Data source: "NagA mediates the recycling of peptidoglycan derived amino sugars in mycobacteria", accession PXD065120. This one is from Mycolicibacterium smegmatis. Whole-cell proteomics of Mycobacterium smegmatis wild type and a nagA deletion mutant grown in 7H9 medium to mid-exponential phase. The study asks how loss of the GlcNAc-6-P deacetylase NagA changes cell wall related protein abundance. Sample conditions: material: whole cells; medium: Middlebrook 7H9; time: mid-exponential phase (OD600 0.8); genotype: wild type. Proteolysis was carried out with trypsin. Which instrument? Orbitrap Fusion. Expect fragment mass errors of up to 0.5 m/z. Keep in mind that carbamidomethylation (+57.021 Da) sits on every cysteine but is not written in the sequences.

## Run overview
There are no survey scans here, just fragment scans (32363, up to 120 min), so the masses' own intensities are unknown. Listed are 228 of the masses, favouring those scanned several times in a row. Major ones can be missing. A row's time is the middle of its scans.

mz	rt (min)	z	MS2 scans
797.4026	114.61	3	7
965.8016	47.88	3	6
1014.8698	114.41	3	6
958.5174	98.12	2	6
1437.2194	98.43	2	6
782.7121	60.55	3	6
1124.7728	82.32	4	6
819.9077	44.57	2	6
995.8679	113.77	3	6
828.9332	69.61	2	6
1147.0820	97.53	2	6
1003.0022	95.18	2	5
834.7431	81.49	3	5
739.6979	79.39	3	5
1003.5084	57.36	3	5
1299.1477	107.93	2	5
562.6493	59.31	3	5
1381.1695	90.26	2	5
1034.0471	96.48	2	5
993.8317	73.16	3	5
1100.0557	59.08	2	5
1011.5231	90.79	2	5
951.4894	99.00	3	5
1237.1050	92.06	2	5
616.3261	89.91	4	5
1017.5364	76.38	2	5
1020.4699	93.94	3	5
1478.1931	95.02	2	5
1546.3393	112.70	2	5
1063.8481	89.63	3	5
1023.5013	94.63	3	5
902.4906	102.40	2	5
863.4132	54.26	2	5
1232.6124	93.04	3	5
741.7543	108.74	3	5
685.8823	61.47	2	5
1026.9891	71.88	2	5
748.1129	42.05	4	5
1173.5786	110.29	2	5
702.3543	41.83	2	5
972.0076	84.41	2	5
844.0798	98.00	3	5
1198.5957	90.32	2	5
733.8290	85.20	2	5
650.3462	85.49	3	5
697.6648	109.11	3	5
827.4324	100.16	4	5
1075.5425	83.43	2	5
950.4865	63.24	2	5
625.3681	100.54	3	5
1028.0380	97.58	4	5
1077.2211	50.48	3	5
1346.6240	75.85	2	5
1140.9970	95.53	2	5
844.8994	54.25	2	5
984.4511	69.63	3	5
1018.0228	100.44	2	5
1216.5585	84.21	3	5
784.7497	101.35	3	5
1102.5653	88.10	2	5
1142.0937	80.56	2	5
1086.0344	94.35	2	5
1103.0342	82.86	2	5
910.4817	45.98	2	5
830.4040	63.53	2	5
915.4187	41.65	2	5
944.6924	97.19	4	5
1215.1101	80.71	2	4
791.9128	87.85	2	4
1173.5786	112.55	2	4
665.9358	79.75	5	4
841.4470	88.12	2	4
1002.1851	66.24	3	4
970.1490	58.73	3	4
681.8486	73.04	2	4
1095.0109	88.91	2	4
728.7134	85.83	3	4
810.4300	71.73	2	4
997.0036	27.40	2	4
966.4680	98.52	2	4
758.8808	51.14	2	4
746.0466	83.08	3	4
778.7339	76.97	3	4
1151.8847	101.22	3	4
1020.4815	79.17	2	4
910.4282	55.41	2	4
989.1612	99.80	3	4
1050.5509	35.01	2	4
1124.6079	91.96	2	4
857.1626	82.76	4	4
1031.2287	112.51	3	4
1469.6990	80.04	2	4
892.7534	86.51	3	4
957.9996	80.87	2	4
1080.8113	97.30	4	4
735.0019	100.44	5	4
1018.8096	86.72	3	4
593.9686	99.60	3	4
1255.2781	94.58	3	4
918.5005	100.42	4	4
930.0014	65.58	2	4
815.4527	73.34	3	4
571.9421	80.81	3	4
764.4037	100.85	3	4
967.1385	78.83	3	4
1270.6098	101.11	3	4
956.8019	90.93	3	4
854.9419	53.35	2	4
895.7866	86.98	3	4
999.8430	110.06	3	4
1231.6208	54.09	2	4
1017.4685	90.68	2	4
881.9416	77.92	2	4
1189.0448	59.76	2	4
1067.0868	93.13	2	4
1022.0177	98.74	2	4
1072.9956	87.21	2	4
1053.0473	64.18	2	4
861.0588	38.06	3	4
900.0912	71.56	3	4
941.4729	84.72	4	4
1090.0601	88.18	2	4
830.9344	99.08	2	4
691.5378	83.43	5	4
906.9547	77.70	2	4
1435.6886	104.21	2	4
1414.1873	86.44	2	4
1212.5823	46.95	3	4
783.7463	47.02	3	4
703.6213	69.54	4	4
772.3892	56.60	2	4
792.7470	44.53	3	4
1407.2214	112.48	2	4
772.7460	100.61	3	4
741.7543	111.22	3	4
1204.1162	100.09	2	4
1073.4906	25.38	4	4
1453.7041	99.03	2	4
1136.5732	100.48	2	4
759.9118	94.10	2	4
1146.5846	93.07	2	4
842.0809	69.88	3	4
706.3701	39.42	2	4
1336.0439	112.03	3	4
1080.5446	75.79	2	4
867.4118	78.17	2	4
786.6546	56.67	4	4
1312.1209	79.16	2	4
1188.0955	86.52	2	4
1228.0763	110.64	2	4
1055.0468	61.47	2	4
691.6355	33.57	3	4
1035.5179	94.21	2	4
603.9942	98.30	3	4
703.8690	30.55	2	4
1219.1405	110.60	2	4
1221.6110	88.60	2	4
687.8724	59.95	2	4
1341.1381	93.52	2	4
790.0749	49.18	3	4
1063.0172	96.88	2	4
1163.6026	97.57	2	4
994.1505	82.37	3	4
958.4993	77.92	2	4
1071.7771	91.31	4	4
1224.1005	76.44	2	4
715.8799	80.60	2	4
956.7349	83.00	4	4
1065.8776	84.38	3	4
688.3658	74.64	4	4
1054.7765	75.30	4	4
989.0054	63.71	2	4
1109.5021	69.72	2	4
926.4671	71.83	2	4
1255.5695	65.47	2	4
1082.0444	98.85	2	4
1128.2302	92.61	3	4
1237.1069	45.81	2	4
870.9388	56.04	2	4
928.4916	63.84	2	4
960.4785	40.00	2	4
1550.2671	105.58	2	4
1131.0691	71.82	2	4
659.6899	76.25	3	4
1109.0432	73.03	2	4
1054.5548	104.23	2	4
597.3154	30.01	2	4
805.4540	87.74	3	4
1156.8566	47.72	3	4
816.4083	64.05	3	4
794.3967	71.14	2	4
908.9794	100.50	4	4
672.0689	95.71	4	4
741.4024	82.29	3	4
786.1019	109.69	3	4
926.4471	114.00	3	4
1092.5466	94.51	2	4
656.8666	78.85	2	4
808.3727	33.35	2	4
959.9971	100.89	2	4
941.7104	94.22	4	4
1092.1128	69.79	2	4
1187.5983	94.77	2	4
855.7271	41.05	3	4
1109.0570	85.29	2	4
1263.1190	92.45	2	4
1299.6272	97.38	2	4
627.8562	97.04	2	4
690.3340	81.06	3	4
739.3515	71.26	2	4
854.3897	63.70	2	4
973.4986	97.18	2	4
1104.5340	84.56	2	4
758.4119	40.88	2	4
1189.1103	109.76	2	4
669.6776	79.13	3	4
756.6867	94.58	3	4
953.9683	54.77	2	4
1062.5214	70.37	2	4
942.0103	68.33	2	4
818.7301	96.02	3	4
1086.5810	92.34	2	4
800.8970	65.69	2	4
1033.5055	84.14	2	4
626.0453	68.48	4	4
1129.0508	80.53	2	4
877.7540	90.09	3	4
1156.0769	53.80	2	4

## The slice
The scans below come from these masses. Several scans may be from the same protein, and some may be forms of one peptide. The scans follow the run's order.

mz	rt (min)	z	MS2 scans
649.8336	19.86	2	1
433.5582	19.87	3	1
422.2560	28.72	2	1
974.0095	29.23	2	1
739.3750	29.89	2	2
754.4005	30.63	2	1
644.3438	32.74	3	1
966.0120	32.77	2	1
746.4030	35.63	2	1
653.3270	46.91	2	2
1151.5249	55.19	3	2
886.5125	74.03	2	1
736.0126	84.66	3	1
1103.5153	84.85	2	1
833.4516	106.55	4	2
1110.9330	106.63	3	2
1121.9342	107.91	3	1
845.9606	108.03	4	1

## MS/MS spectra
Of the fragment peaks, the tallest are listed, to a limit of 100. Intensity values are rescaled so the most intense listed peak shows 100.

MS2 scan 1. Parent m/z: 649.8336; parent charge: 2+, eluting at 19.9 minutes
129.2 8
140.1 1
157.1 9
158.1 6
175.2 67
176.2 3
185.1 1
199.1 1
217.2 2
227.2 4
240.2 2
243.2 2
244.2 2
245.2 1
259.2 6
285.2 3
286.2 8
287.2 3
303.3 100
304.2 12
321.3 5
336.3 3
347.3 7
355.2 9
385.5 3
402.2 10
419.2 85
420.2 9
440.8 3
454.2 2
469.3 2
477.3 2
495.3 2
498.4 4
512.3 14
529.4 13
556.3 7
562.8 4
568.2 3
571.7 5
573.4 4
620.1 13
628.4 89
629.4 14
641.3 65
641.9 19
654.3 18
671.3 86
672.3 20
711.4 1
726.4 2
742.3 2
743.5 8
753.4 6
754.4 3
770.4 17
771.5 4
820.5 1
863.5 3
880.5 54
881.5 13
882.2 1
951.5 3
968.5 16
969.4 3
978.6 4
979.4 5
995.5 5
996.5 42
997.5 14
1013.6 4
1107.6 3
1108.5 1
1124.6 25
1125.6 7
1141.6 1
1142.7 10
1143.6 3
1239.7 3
Possible identities:
  RFDHDVPEKR, probability 99%
Protein: Fatty acid synthase (MSMEI_4637, I7GCU8)
Peak assignments: 129.2 (a1+), 157.1 (y1-H2O+), 175.2 (y1+), 285.2 (y2-H2O+), 303.3 (y2+), 304.2 (b2+), 402.2 (b3-NH3+), 419.2 (b3+), 420.2 (b3+ isotope), 440.8 (y7++), 498.4 (y8++), 512.3 (y4-NH3+), 529.4 (y4+), 556.3 (b4+), 628.4 (y5+), 629.4 (y5+ isotope), 641.3 (p-H2O++), 654.3 (b5-NH3+), 671.3 (b5+), 672.3 (b5+ isotope), 726.4 (y6-NH3+), 743.5 (y6+), 753.4 (b6-NH3+), 754.4 (b6-NH3+ isotope), 770.4 (b6+), 771.5 (b6+ isotope), 863.5 (y7-NH3+), 880.5 (y7+), 881.5 (y7+ isotope), 968.5 (a8+), 979.4 (b8-NH3+), 995.5 (y8+), 996.5 (b8+), 997.5 (b8+ isotope), 1107.6 (b9-NH3+), 1108.5 (b9-NH3+ isotope), 1124.6 (b9+), 1142.7 (y9+), 1143.6 (y9+ isotope)

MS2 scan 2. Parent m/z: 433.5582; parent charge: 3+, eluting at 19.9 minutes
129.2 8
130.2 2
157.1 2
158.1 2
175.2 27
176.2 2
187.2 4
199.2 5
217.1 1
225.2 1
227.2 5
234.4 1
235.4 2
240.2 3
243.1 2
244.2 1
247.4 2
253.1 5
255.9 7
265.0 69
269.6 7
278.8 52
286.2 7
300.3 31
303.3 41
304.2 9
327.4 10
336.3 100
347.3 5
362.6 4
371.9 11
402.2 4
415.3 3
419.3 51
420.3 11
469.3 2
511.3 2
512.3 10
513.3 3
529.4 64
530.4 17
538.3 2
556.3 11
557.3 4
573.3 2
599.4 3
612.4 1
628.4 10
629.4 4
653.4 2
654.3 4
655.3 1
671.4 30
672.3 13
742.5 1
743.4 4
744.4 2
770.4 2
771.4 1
The same neutral mass as scan 1, at another charge and at about the same time. Recurring here: that scan's b4+, b5+, b6+, y1+, y2+, y4+, y5+ and y6+.
Possible identities:
  RFDHDVPEKR, probability 99%
Protein: Fatty acid synthase (MSMEI_4637, I7GCU8)
Peak assignments: 129.2 (a1+), 157.1 (y1-H2O+), 158.1 (y1-NH3+), 175.2 (y1+), 278.8 (b4++), 303.3 (y2+), 327.4 (b5-H2O++), 336.3 (b5++), 402.2 (b3-NH3+), 415.3 (y3-NH3+), 419.3 (b3+), 420.3 (b3+ isotope), 512.3 (y4-NH3+), 513.3 (y4-NH3+ isotope), 529.4 (y4+), 530.4 (y4+ isotope), 556.3 (b4+), 557.3 (b4+ isotope), 628.4 (y5+), 629.4 (y5+ isotope), 654.3 (b5-NH3+), 655.3 (b5-NH3+ isotope), 671.4 (b5+), 672.3 (b5+ isotope), 743.4 (y6+), 744.4 (y6+ isotope), 770.4 (b6+), 771.4 (b6+ isotope)

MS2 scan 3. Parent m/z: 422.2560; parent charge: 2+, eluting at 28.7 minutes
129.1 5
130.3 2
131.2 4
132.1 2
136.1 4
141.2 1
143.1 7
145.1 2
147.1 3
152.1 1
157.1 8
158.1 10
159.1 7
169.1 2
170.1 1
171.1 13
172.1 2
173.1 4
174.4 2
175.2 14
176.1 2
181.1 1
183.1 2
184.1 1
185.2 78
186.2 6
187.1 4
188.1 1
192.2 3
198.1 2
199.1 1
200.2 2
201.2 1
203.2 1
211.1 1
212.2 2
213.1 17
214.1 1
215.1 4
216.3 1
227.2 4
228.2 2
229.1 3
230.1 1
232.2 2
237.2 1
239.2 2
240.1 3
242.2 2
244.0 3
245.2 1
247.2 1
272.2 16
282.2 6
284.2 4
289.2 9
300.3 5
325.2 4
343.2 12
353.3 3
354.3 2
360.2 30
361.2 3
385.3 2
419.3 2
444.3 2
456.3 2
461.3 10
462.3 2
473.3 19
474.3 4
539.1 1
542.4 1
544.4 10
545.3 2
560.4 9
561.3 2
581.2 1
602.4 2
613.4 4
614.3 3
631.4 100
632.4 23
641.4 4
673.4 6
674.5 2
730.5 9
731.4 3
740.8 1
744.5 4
Possible identities:
  LVSAIAGGR, probability 99%
Protein: Fatty acid synthase (MSMEI_4637, I7GCU8)
Peak assignments: 157.1 (y1-H2O+), 158.1 (y1-NH3+), 175.2 (y1+), 185.2 (a2+), 213.1 (b2+), 232.2 (y2+), 272.2 (y3-NH3+ or a3+), 282.2 (b3-H2O+), 289.2 (y3+), 300.3 (b3+), 343.2 (y4-NH3+ or a4+), 353.3 (b4-H2O+), 360.2 (y4+), 361.2 (y4+ isotope), 473.3 (y5+), 474.3 (y5+ isotope), 544.4 (y6+), 545.3 (y6+ isotope), 613.4 (y7-H2O+), 631.4 (y7+), 632.4 (y7+ isotope), 641.4 (a8+), 730.5 (y8+), 731.4 (y8+ isotope)

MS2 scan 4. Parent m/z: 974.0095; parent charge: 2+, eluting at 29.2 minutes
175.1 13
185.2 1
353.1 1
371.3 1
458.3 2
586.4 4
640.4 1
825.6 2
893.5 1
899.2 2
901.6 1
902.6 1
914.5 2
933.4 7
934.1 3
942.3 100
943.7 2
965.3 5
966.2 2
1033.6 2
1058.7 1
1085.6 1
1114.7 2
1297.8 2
Possible identities:
  LVSAIAGGRPM(ox)YEKPADR, probability 90%
Protein: Fatty acid synthase (MSMEI_4637, I7GCU8)
Peak assignments: 175.1 (y1+), 185.2 (a2+), 371.3 (b4+), 458.3 (y4+), 586.4 (y5+), 825.6 (b9+), 965.3 (p-H2O++)

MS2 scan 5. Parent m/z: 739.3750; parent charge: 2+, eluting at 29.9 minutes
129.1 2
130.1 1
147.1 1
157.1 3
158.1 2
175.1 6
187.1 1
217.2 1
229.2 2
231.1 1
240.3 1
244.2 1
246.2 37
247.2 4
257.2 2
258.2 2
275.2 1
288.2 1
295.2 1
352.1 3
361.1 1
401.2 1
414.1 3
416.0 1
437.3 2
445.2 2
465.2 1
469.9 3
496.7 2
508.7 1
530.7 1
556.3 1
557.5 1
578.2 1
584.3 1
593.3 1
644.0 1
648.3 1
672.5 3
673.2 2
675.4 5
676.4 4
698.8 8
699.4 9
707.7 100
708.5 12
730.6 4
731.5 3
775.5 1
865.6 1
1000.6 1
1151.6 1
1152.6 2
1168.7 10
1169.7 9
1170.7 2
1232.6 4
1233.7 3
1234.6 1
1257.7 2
Possible identities:
  RQEAAM(ox)LLSTDAR, probability 99%
Protein: Fatty acid synthase (MSMEI_4637, I7GCU8)
Peak assignments: 157.1 (y1-H2O+), 175.1 (y1+), 246.2 (y2+), 352.1 (b6++), 414.1 (b3+), 675.4 (a6+), 730.6 (p-H2O++), 1232.6 (b11+), 1233.7 (b11+ isotope)

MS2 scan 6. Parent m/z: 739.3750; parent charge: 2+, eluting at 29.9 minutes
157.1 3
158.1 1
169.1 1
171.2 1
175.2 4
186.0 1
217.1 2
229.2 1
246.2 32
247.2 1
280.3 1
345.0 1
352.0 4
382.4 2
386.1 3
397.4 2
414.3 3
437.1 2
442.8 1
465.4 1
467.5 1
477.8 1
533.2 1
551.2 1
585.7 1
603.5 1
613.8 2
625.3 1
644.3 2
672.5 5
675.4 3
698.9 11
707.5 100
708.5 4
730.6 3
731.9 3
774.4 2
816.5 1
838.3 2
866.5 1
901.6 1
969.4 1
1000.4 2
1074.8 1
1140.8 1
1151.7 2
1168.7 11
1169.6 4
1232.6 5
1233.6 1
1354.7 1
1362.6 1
The same precursor as scan 5 and at about the same time. The peaks in common include scan 5's b3+, b11+, y1+ and y2+.
Possible identities:
  RQEAAM(ox)LLSTDAR, probability 99%
Protein: Fatty acid synthase (MSMEI_4637, I7GCU8)
Peak assignments: 157.1 (y1-H2O+), 175.2 (y1+), 246.2 (y2+), 386.1 (a3+), 414.3 (b3+), 644.3 (y6-H2O+), 675.4 (a6+), 730.6 (p-H2O++), 1232.6 (b11+), 1233.6 (b11+ isotope)

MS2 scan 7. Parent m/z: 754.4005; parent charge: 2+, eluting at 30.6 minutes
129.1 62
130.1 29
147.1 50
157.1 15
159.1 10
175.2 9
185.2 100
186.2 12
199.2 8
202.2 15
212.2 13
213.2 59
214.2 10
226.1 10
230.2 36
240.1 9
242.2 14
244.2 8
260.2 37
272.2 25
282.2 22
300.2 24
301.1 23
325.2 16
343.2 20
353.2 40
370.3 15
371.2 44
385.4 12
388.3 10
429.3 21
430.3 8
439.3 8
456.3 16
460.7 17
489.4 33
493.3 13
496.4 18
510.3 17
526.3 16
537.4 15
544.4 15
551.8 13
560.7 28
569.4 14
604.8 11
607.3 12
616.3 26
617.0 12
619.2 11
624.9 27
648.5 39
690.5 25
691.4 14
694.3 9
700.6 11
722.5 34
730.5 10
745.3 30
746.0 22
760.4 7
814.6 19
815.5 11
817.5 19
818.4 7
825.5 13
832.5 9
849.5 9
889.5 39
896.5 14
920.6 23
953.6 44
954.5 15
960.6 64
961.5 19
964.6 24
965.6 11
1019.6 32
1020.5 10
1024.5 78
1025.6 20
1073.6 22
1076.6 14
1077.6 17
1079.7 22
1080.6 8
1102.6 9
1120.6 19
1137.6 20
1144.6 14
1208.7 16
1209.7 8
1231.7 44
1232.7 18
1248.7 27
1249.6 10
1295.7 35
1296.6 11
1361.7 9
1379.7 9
Against scan 4, this peptide measures about 439.22 Da lighter. Shared peaks include scan 4's b4+ and b9+. Shifted by that mass: scan 4's y5+ to 147.1 (y1+ here).
Possible identities:
  LVSAIAGGRPM(ox)YEK, probability 99%
Protein: Fatty acid synthase (MSMEI_4637, I7GCU8)
Peak assignments: 129.1 (y1-H2O+), 147.1 (y1+), 185.2 (a2+), 213.2 (b2+), 272.2 (a3+), 282.2 (b3-H2O+), 300.2 (b3+), 343.2 (a4+), 353.2 (b4-H2O+), 371.2 (b4+), 439.3 (y3+), 456.3 (a5+), 537.4 (b6-H2O+), 648.5 (y12++), 745.3 (p-H2O++), 825.5 (b9+), 896.5 (y7+), 953.6 (y8+), 954.5 (y8+ isotope), 1024.5 (y9+), 1025.6 (y9+ isotope), 1120.6 (y10-NH3+), 1137.6 (y10+), 1208.7 (y11+), 1209.7 (y11+ isotope), 1295.7 (y12+), 1296.6 (y12+ isotope), 1361.7 (b13+)

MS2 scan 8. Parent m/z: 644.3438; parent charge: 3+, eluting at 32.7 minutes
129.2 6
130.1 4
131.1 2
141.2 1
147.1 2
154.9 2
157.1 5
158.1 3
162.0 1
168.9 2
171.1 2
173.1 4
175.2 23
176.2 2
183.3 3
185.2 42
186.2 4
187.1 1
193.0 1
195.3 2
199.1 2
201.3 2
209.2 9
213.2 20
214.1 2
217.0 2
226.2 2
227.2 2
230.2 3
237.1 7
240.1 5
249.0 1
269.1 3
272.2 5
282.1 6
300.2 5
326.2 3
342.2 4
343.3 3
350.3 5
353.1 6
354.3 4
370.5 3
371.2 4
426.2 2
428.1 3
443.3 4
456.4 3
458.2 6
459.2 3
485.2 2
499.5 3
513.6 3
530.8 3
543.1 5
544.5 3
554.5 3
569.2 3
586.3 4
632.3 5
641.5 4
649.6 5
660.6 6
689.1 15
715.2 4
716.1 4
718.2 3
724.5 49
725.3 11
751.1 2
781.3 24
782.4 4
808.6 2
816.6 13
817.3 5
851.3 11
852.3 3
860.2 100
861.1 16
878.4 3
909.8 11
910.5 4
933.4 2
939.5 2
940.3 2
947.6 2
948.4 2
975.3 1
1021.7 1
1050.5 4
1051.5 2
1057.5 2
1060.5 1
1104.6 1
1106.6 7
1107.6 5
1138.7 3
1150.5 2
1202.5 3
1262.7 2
Relative to scan 4, this peptide measures about 15.99 Da lighter. The peaks in common include scan 4's b4+, y1+, y4+ and y5+.
Possible identities:
  LVSAIAGGRPMYEKPADR, probability 99%
Protein: Fatty acid synthase (MSMEI_4637, I7GCU8)
Peak assignments: 175.2 (y1+), 185.2 (a2+), 213.2 (b2+), 300.2 (b3+), 371.2 (b4+), 458.2 (y4+), 586.3 (y5+), 689.1 (y12++), 724.5 (y13++), 781.3 (y14++), 816.6 (y15++), 851.3 (y16-H2O++ or y16-NH3++), 860.2 (y16++), 878.4 (y7+), 909.8 (y17++), 1106.6 (y9+), 1107.6 (y9+ isotope), 1262.7 (y10+)

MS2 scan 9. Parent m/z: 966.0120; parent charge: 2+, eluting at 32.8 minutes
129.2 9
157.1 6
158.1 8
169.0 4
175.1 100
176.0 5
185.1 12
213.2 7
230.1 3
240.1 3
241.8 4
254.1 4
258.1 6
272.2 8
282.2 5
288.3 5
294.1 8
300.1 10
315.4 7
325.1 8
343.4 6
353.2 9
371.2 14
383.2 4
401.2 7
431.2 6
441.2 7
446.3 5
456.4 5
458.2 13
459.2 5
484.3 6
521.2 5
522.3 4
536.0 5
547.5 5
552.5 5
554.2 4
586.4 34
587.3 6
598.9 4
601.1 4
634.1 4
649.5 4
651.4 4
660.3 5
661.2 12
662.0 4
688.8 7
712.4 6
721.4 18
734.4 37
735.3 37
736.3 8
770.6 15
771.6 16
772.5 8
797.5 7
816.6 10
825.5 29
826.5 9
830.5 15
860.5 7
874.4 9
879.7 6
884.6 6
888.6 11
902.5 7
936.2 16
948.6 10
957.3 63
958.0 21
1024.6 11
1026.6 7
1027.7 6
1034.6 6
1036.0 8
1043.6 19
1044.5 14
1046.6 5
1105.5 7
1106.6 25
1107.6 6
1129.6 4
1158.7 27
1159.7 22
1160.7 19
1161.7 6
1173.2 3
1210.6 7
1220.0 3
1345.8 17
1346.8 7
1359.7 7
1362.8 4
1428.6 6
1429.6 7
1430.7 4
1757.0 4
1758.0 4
The same neutral mass as scan 8, at another charge and at about the same time. Recurring here: that scan's b3+, b4+, y1+, y4+, y5+, y9+, y12++ and y15++.
Possible identities:
  LVSAIAGGRPMYEKPADR, probability 99%
Protein: Fatty acid synthase (MSMEI_4637, I7GCU8)
Peak assignments: 157.1 (y1-H2O+), 158.1 (y1-NH3+), 175.1 (y1+), 185.1 (a2+), 213.2 (b2+), 282.2 (b3-H2O+), 300.1 (b3+), 353.2 (b4-H2O+), 371.2 (b4+), 441.2 (y4-NH3+), 456.4 (a5+), 458.2 (y4+), 459.2 (y4+ isotope), 484.3 (b5+), 586.4 (y5+), 587.3 (y5+ isotope), 651.4 (b8-H2O+), 660.3 (y11++), 688.8 (y12++), 797.5 (a9+), 816.6 (y15++), 825.5 (b9+), 826.5 (b9+ isotope), 957.3 (p-H2O++), 1106.6 (y9+), 1107.6 (y9+ isotope), 1345.8 (b13+), 1346.8 (b13+ isotope), 1359.7 (y12-NH3+), 1429.6 (y13-H2O+), 1757.0 (b17+), 1758.0 (b17+ isotope)

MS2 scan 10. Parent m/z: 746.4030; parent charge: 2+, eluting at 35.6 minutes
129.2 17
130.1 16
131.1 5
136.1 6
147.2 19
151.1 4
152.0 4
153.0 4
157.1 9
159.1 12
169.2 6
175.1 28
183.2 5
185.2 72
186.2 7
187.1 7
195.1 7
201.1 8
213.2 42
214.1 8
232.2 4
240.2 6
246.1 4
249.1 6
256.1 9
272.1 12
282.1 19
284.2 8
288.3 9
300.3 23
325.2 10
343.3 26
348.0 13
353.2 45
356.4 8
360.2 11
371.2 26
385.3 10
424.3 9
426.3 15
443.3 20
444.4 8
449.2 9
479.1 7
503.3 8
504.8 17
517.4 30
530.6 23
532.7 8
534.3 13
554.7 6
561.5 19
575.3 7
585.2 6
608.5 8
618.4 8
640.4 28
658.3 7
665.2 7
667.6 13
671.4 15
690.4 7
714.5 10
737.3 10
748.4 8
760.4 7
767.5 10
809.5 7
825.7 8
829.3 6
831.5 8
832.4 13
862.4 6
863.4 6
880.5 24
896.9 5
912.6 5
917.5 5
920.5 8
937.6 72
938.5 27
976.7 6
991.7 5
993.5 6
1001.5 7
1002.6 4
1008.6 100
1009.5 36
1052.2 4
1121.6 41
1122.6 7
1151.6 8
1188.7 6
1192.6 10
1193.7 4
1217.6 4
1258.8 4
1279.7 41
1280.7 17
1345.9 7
Relative to scan 7, this peptide measures about 15.99 Da lighter. Shared peaks include that scan's b2+, b3+, b4+, b9+ and y1+. Shifted by that mass: scan 7's b13+ to 1345.9, y7+ to 880.5, y8+ to 937.6, y9+ to 1008.6, y10+ to 1121.6.
Possible identities:
  LVSAIAGGRPMYEK, probability 99%
Protein: Fatty acid synthase (MSMEI_4637, I7GCU8)
Peak assignments: 129.2 (y1-H2O+), 136.1 (imm(Y)), 147.2 (y1+), 185.2 (a2+), 213.2 (b2+), 282.1 (b3-H2O+), 300.3 (b3+), 343.3 (a4+), 353.2 (b4-H2O+), 371.2 (b4+), 504.8 (y9++), 561.5 (y10++), 640.4 (y12++), 737.3 (p-H2O++), 825.7 (b9+), 862.4 (y7-H2O+), 863.4 (y7-NH3+), 880.5 (y7+), 920.5 (y8-NH3+), 937.6 (y8+), 938.5 (y8+ isotope), 1008.6 (y9+), 1009.5 (y9+ isotope), 1121.6 (y10+), 1122.6 (y10+ isotope), 1188.7 (a12+), 1192.6 (y11+), 1193.7 (y11+ isotope), 1279.7 (y12+), 1280.7 (y12+ isotope), 1345.9 (b13+)

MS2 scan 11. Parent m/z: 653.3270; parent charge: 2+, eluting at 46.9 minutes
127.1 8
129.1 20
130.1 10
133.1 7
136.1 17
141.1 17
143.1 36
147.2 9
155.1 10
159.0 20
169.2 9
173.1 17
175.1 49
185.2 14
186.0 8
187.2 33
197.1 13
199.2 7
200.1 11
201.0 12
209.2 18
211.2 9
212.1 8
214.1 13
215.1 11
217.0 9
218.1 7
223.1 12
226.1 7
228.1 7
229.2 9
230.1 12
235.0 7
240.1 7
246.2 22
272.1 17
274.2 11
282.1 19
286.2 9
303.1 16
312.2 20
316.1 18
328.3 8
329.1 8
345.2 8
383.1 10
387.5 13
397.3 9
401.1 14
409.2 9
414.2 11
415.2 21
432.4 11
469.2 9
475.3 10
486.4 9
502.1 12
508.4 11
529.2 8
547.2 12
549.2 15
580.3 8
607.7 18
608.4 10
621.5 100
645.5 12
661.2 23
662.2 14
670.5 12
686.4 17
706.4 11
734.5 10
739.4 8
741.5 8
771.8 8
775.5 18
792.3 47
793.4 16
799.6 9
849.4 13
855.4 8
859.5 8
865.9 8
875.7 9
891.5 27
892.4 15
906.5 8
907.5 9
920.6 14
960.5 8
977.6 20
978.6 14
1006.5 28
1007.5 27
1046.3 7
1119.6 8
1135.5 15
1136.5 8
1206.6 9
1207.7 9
Possible identities:
  QEAAMLLSTDAR, probability 90%
Protein: Fatty acid synthase (MSMEI_4637, I7GCU8)
Peak assignments: 175.1 (y1+), 228.1 (y2-H2O+), 229.2 (y2-NH3+), 230.1 (a2+), 240.1 (b2-H2O+), 246.2 (y2+), 312.2 (b3-NH3+), 383.1 (b4-NH3+), 549.2 (y5+), 739.4 (b7-H2O+), 775.5 (y7+), 906.5 (y8+), 960.5 (y9-NH3+), 977.6 (y9+), 978.6 (y9+ isotope)

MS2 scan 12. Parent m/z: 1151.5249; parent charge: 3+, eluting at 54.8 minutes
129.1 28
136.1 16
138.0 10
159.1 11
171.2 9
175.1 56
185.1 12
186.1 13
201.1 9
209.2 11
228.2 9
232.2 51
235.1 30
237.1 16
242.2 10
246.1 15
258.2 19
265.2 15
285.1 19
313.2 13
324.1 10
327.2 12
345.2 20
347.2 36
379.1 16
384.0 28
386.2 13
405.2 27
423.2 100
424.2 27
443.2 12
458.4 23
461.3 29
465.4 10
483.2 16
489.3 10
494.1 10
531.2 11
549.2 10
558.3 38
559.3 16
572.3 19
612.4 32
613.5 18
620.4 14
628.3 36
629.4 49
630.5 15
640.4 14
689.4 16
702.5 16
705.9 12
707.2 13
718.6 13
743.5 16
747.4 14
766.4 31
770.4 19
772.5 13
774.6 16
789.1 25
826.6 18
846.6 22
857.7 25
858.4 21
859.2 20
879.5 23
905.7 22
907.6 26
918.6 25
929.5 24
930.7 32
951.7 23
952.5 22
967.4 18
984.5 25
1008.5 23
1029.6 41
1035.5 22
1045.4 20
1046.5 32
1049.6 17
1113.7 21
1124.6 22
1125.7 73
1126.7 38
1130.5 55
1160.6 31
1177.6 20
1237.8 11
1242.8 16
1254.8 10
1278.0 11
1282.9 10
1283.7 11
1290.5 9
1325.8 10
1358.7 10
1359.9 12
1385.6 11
Possible identities:
  WVHPSQVASTQGTGMGGMTSM(ox)QTM(ox)YHGNLLGR, probability 55%
  WVHPSQVASTQGTGMGGM(ox)TSMQTM(ox)YHGNLLGR, probability 20%
  WVHPSQVASTQGTGM(ox)GGMTSMQTM(ox)YHGNLLGR, probability 15%
The site of the modification is ambiguous.
Protein: Fatty acid synthase (MSMEI_4637, I7GCU8)
Peak assignments, taking the likeliest candidate: 136.1 (imm(Y)), 159.1 (imm(W)), 175.1 (y1+), 232.2 (y2+), 258.2 (a2+), 327.2 (y3-H2O+), 345.2 (y3+), 405.2 (b3-H2O+), 423.2 (b3+), 424.2 (b3+ isotope), 458.4 (y4+), 465.4 (y8++), 572.3 (y5+), 612.4 (y6-NH3+), 629.4 (y6+), 630.5 (y6+ isotope), 766.4 (y7+), 770.4 (y13++), 929.5 (y8+), 1160.6 (y10-NH3+), 1177.6 (y10+), 1359.9 (y26++)

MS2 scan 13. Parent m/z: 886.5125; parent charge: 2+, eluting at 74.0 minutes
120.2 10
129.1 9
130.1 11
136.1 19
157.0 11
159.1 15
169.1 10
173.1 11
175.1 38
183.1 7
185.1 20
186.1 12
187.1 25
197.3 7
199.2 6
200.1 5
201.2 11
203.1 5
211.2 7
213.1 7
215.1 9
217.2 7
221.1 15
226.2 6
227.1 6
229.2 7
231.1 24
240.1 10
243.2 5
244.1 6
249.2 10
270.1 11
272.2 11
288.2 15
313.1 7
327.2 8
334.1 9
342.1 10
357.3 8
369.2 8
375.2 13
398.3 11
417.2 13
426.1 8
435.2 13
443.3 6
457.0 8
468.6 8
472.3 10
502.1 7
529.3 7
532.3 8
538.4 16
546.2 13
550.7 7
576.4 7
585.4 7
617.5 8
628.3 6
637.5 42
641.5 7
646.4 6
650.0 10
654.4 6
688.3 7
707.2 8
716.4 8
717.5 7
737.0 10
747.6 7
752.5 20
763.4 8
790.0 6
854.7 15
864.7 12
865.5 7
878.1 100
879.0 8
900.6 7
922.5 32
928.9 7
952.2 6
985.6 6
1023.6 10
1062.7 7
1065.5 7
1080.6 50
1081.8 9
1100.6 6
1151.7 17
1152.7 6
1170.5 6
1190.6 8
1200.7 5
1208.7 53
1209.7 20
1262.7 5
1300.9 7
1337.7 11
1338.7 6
Possible identities:
  RLGFLEAQGGGTILLAR, probability 99%
Protein: Fatty acid synthase (MSMEI_4637, I7GCU8)
Peak assignments: 120.2 (imm(F)), 129.1 (a1+), 157.0 (y1-H2O+), 175.1 (y1+), 229.2 (y2-NH3+), 270.1 (b2+), 327.2 (b3+), 342.1 (y3-NH3+), 472.3 (y4+), 585.4 (y5+), 650.0 (y13++), 688.3 (a6+), 716.4 (b6+), 985.6 (y10+), 1170.5 (b12-NH3+), 1300.9 (b13+)

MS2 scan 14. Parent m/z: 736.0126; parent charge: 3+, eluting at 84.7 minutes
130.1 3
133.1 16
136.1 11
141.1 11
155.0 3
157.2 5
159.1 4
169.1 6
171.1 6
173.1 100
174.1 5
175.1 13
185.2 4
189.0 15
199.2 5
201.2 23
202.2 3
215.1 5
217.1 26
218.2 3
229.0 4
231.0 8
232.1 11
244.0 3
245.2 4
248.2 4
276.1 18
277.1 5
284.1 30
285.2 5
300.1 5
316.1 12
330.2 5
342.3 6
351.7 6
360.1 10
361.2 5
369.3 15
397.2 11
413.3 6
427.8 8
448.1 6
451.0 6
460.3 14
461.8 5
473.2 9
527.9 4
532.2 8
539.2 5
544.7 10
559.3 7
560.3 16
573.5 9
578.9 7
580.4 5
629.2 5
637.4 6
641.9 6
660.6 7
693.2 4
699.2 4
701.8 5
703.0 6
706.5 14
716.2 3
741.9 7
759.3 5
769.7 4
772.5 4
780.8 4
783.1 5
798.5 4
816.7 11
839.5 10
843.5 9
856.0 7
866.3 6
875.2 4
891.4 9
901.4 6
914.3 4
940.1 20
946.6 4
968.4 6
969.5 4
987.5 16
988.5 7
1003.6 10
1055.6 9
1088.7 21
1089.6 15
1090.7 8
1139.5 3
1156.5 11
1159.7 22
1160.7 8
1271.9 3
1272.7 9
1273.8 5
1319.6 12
Possible identities:
  SLDCVDDELATSGHFVWVR, probability 99%
Protein: Fatty acid synthase (MSMEI_4637, I7GCU8)
Peak assignments: 157.2 (y1-H2O+), 159.1 (imm(W)), 173.1 (a2+), 175.1 (y1+), 201.2 (b2+), 316.1 (b3+), 460.3 (y3+), 544.7 (y9++ or y14+++), 559.3 (y4+), 580.4 (y10++), 706.5 (y5+), 816.7 (y14++), 843.5 (y6+), 987.5 (y8+), 988.5 (y8+ isotope), 1003.6 (y17++), 1088.7 (y9+), 1089.6 (y9+ isotope), 1159.7 (y10+), 1160.7 (y10+ isotope), 1272.7 (y11+), 1273.8 (y11+ isotope)

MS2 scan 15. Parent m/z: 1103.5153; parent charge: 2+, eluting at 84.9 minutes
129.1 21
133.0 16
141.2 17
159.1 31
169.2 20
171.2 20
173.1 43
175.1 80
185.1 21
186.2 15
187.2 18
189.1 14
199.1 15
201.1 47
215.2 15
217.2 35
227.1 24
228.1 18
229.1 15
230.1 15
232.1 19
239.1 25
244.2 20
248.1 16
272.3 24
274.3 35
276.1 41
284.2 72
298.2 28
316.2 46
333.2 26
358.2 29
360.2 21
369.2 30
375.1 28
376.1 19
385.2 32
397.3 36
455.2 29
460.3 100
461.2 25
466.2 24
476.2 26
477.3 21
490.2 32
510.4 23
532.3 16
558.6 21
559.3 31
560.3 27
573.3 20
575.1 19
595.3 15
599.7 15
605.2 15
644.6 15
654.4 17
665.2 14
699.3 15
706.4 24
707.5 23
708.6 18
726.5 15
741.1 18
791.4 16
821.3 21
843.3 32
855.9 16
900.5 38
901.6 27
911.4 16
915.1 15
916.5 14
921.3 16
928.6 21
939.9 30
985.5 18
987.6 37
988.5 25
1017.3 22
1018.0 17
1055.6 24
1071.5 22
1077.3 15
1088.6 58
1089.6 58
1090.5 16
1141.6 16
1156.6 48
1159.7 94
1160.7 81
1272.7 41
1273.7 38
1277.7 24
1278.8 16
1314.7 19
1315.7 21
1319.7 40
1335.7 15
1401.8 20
Same neutral mass as scan 14, at another charge and at about the same time. Recurring here: that scan's y1+, y3+, y4+, y5+, y8+, y9+, y10+ and y11+.
Possible identities:
  SLDCVDDELATSGHFVWVR, probability 99%
Protein: Fatty acid synthase (MSMEI_4637, I7GCU8)
Peak assignments: 159.1 (imm(W)), 173.1 (a2+), 175.1 (y1+), 201.1 (b2+), 274.3 (y2+), 298.2 (b3-H2O+), 316.2 (b3+), 460.3 (y3+), 461.2 (y3+ isotope), 476.2 (b4+), 559.3 (y4+), 575.1 (b5+), 706.4 (y5+), 900.5 (y7+), 901.6 (y7+ isotope), 987.6 (y8+), 988.5 (y8+ isotope), 1071.5 (y9-NH3+), 1088.6 (y9+), 1141.6 (y10-H2O+), 1159.7 (y10+), 1160.7 (y10+ isotope), 1272.7 (y11+), 1273.7 (y11+ isotope), 1401.8 (y12+)

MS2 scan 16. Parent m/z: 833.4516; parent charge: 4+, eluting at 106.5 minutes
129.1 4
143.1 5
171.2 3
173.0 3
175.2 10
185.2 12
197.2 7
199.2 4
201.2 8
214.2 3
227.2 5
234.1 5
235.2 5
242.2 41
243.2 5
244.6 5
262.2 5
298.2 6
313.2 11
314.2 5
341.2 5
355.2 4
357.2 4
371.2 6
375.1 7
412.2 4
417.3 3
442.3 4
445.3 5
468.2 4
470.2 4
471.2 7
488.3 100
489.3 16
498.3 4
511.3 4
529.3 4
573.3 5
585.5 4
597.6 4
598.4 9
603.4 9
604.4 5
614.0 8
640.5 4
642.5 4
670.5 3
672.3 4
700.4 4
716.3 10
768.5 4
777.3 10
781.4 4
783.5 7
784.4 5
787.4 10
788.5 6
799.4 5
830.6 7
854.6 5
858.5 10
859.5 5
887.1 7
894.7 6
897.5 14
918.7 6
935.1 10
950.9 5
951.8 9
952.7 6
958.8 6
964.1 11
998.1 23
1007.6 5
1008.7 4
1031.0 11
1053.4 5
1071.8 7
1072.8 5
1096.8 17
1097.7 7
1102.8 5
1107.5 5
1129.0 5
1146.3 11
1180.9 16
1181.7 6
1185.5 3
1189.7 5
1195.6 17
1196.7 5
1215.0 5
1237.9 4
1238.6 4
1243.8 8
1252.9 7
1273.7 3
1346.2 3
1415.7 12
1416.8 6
Possible identities:
  AGLVTSLGFGHVSGLVALVHPEAFIAALDPSER, probability 99%
Protein: Fatty acid synthase (MSMEI_4637, I7GCU8)
Peak assignments: 129.1 (b2+), 175.2 (y1+), 214.2 (a3+), 242.2 (b3+), 341.2 (b4+), 442.3 (b5+), 488.3 (y4+), 489.3 (y4+ isotope), 511.3 (b6-H2O+), 529.3 (b6+), 603.4 (y5+), 642.5 (b7+), 716.3 (y6+), 777.3 (y14++), 787.4 (y7+), 788.5 (y7+ isotope), 858.5 (y8+), 859.5 (y8+ isotope), 897.5 (y26+++), 918.7 (y17++), 935.1 (y27+++), 964.1 (y28+++), 998.1 (b21-H2O++), 1031.0 (y30+++), 1071.8 (b22++), 1096.8 (y21++), 1146.3 (y22++), 1180.9 (b24++), 1189.7 (y11+), 1415.7 (y13+), 1416.8 (y13+ isotope)

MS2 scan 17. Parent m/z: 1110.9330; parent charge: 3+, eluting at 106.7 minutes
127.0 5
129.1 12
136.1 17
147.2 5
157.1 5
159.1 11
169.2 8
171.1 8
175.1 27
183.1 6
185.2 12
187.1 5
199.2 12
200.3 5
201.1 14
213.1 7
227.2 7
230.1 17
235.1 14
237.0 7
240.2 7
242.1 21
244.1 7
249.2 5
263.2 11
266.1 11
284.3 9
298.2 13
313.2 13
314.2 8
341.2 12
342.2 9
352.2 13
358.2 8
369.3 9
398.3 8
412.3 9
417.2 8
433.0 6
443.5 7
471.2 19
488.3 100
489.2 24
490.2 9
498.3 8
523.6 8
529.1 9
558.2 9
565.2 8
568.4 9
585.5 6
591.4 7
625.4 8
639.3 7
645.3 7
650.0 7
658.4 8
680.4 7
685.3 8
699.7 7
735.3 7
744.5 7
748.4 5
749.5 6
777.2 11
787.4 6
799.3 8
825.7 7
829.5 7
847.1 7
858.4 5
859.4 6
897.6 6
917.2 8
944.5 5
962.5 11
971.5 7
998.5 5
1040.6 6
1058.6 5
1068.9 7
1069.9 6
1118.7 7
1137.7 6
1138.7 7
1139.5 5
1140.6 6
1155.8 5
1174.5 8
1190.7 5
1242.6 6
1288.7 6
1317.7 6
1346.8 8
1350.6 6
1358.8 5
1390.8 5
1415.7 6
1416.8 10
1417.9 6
Same neutral mass as scan 16, in a different charge state and at about the same time. Recurring here: that scan's b2+, b3+, b4+, y1+, y4+, y7+, y8+ and y13+.
Possible identities:
  AGLVTSLGFGHVSGLVALVHPEAFIAALDPSER, probability 99%
Protein: Fatty acid synthase (MSMEI_4637, I7GCU8)
Peak assignments: 129.1 (b2+), 157.1 (y1-H2O+), 175.1 (y1+), 242.1 (b3+), 313.2 (a4+), 341.2 (b4+), 471.2 (y4-NH3+), 488.3 (y4+), 489.2 (y4+ isotope), 625.4 (b7-NH3+), 748.4 (b16++), 787.4 (y7+), 858.4 (y8+), 971.5 (y9+), 1040.6 (b11+), 1415.7 (y13+)

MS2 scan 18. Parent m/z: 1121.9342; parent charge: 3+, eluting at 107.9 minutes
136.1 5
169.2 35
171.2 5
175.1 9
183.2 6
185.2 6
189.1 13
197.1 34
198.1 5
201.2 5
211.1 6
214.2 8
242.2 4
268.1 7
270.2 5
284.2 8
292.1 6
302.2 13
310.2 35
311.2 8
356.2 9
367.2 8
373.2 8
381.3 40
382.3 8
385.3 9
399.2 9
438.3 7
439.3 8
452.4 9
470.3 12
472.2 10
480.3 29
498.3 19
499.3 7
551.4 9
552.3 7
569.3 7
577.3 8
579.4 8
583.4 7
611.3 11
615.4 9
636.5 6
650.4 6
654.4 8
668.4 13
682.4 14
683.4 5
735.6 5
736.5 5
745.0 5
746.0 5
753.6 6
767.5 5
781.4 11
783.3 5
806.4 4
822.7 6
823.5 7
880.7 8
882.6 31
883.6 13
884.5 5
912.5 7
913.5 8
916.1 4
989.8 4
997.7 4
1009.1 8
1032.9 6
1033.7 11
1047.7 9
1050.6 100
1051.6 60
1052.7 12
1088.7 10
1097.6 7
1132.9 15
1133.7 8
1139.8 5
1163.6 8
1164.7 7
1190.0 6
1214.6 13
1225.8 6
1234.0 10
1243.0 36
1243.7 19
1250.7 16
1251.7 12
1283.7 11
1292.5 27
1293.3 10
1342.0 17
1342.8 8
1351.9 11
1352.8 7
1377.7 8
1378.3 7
Possible identities:
  MGLPVLAVVGYAQSFADGVHTSIPAPGLGALGAAR, probability 99%
Protein: Fatty acid synthase (MSMEI_4637, I7GCU8)
Peak assignments: 136.1 (imm(Y)), 175.1 (y1+), 189.1 (b2+), 302.2 (b3+), 356.2 (y4-H2O+), 399.2 (b4+), 470.3 (y5-NH3+ or a5+), 480.3 (b5-H2O+), 498.3 (b5+), 499.3 (b5+ isotope), 583.4 (a6+), 611.3 (b6+), 615.4 (y7+), 654.4 (a7+ or y21-H2O+++), 682.4 (b7+), 683.4 (b7+ isotope), 745.0 (y16++), 781.4 (b8+), 880.7 (y19++), 882.6 (y10+), 883.6 (y10+ isotope), 916.1 (y20++), 1050.6 (y12+), 1051.6 (y12+ isotope), 1132.9 (y24++), 1163.6 (y13+), 1164.7 (y13+ isotope), 1243.0 (y26++), 1250.7 (y14+), 1251.7 (y14+ isotope), 1292.5 (y27++), 1342.0 (y28++), 1351.9 (y15+), 1352.8 (y15+ isotope), 1377.7 (y29++)

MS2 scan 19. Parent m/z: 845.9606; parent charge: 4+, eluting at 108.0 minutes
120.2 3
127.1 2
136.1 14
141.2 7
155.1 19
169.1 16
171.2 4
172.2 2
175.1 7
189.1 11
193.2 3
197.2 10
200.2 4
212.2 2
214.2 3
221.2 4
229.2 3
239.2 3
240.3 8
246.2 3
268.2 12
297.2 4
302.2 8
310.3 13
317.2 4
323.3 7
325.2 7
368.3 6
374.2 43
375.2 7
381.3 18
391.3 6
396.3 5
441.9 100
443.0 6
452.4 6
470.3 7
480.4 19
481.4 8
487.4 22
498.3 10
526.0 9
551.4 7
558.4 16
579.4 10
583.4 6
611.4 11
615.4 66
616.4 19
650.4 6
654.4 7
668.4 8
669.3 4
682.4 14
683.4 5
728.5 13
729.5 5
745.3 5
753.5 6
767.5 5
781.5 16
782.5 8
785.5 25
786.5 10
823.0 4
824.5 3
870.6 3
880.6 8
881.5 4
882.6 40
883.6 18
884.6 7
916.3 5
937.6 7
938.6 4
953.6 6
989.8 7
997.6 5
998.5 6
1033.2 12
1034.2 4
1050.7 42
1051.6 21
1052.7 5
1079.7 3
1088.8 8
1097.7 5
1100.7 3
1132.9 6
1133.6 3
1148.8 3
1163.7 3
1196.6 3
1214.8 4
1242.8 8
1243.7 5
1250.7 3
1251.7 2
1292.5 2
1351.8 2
Possible identities:
  MGLPVLAVVGYAQSFADGVH(ox)TSIPAPGLGALGAAR via the M+1 peak, probability 90%
Protein: Fatty acid synthase (MSMEI_4637, I7GCU8)
Peak assignments: 120.2 (imm(F)), 136.1 (imm(Y)), 171.2 (b2-H2O+), 175.1 (y1+), 189.1 (b2+), 229.2 (y2-NH3+), 246.2 (y2+), 302.2 (b3+), 317.2 (y3+), 374.2 (y4+), 375.2 (y4+ isotope), 381.3 (b4-H2O+), 441.9 (y10++), 480.4 (b5-H2O+), 481.4 (b5-H2O+ isotope), 487.4 (y5+), 498.3 (b5+), 526.0 (y12++), 558.4 (y6+), 611.4 (b6+), 615.4 (y7+), 616.4 (y7+ isotope), 682.4 (b7+), 683.4 (b7+ isotope), 728.5 (y8+), 729.5 (y8+ isotope), 781.5 (b8+), 782.5 (b8+ isotope), 785.5 (y9+), 786.5 (y9+ isotope), 880.6 (b9+), 881.5 (b9+ isotope), 882.6 (y10+), 883.6 (y10+ isotope), 937.6 (b10+), 953.6 (y11+), 997.6 (y21++), 1050.7 (y12+), 1051.6 (y12+ isotope), 1100.7 (b11+), 1163.7 (y13+), 1351.8 (y15+)

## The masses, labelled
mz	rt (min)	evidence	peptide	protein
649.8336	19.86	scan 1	RFDHDVPEKR	Fatty acid synthase (I7GCU8)
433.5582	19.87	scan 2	RFDHDVPEKR	Fatty acid synthase (I7GCU8)
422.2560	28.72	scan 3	LVSAIAGGR	Fatty acid synthase (I7GCU8)
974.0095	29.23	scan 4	LVSAIAGGRPM(ox)YEKPADR	Fatty acid synthase (I7GCU8)
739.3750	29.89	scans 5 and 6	RQEAAM(ox)LLSTDAR	Fatty acid synthase (I7GCU8)
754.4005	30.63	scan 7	LVSAIAGGRPM(ox)YEK	Fatty acid synthase (I7GCU8)
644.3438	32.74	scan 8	LVSAIAGGRPMYEKPADR	Fatty acid synthase (I7GCU8)
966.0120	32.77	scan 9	LVSAIAGGRPMYEKPADR	Fatty acid synthase (I7GCU8)
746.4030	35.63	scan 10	LVSAIAGGRPMYEK	Fatty acid synthase (I7GCU8)
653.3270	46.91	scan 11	QEAAMLLSTDAR	Fatty acid synthase (I7GCU8)
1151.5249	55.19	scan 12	WVHPSQVASTQGTGMGGMTSM(ox)QTM(ox)YHGNLLGR (site uncertain)	Fatty acid synthase (I7GCU8)
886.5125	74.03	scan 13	RLGFLEAQGGGTILLAR	Fatty acid synthase (I7GCU8)
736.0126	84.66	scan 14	SLDCVDDELATSGHFVWVR	Fatty acid synthase (I7GCU8)
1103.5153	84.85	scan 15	SLDCVDDELATSGHFVWVR	Fatty acid synthase (I7GCU8)
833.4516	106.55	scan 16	AGLVTSLGFGHVSGLVALVHPEAFIAALDPSER	Fatty acid synthase (I7GCU8)
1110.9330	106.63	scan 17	AGLVTSLGFGHVSGLVALVHPEAFIAALDPSER	Fatty acid synthase (I7GCU8)
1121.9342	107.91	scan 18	MGLPVLAVVGYAQSFADGVHTSIPAPGLGALGAAR	Fatty acid synthase (I7GCU8)
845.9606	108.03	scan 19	MGLPVLAVVGYAQSFADGVH(ox)TSIPAPGLGALGAAR via the M+1 peak	Fatty acid synthase (I7GCU8)

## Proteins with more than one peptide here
- Scans 1, 2, 3, 4, 5, 6, 7, 8, 9, 10, 11, 12, 13, 14, 15, 16, 17, 18 and 19: 11 peptides of Fatty acid synthase (MSMEI_4637, I7GCU8). These scans cover residues 2672-2703, 2808-2824, 2831-2865, 2960-2978, 2991-3023 and 3041-3080 of its 3089 residues.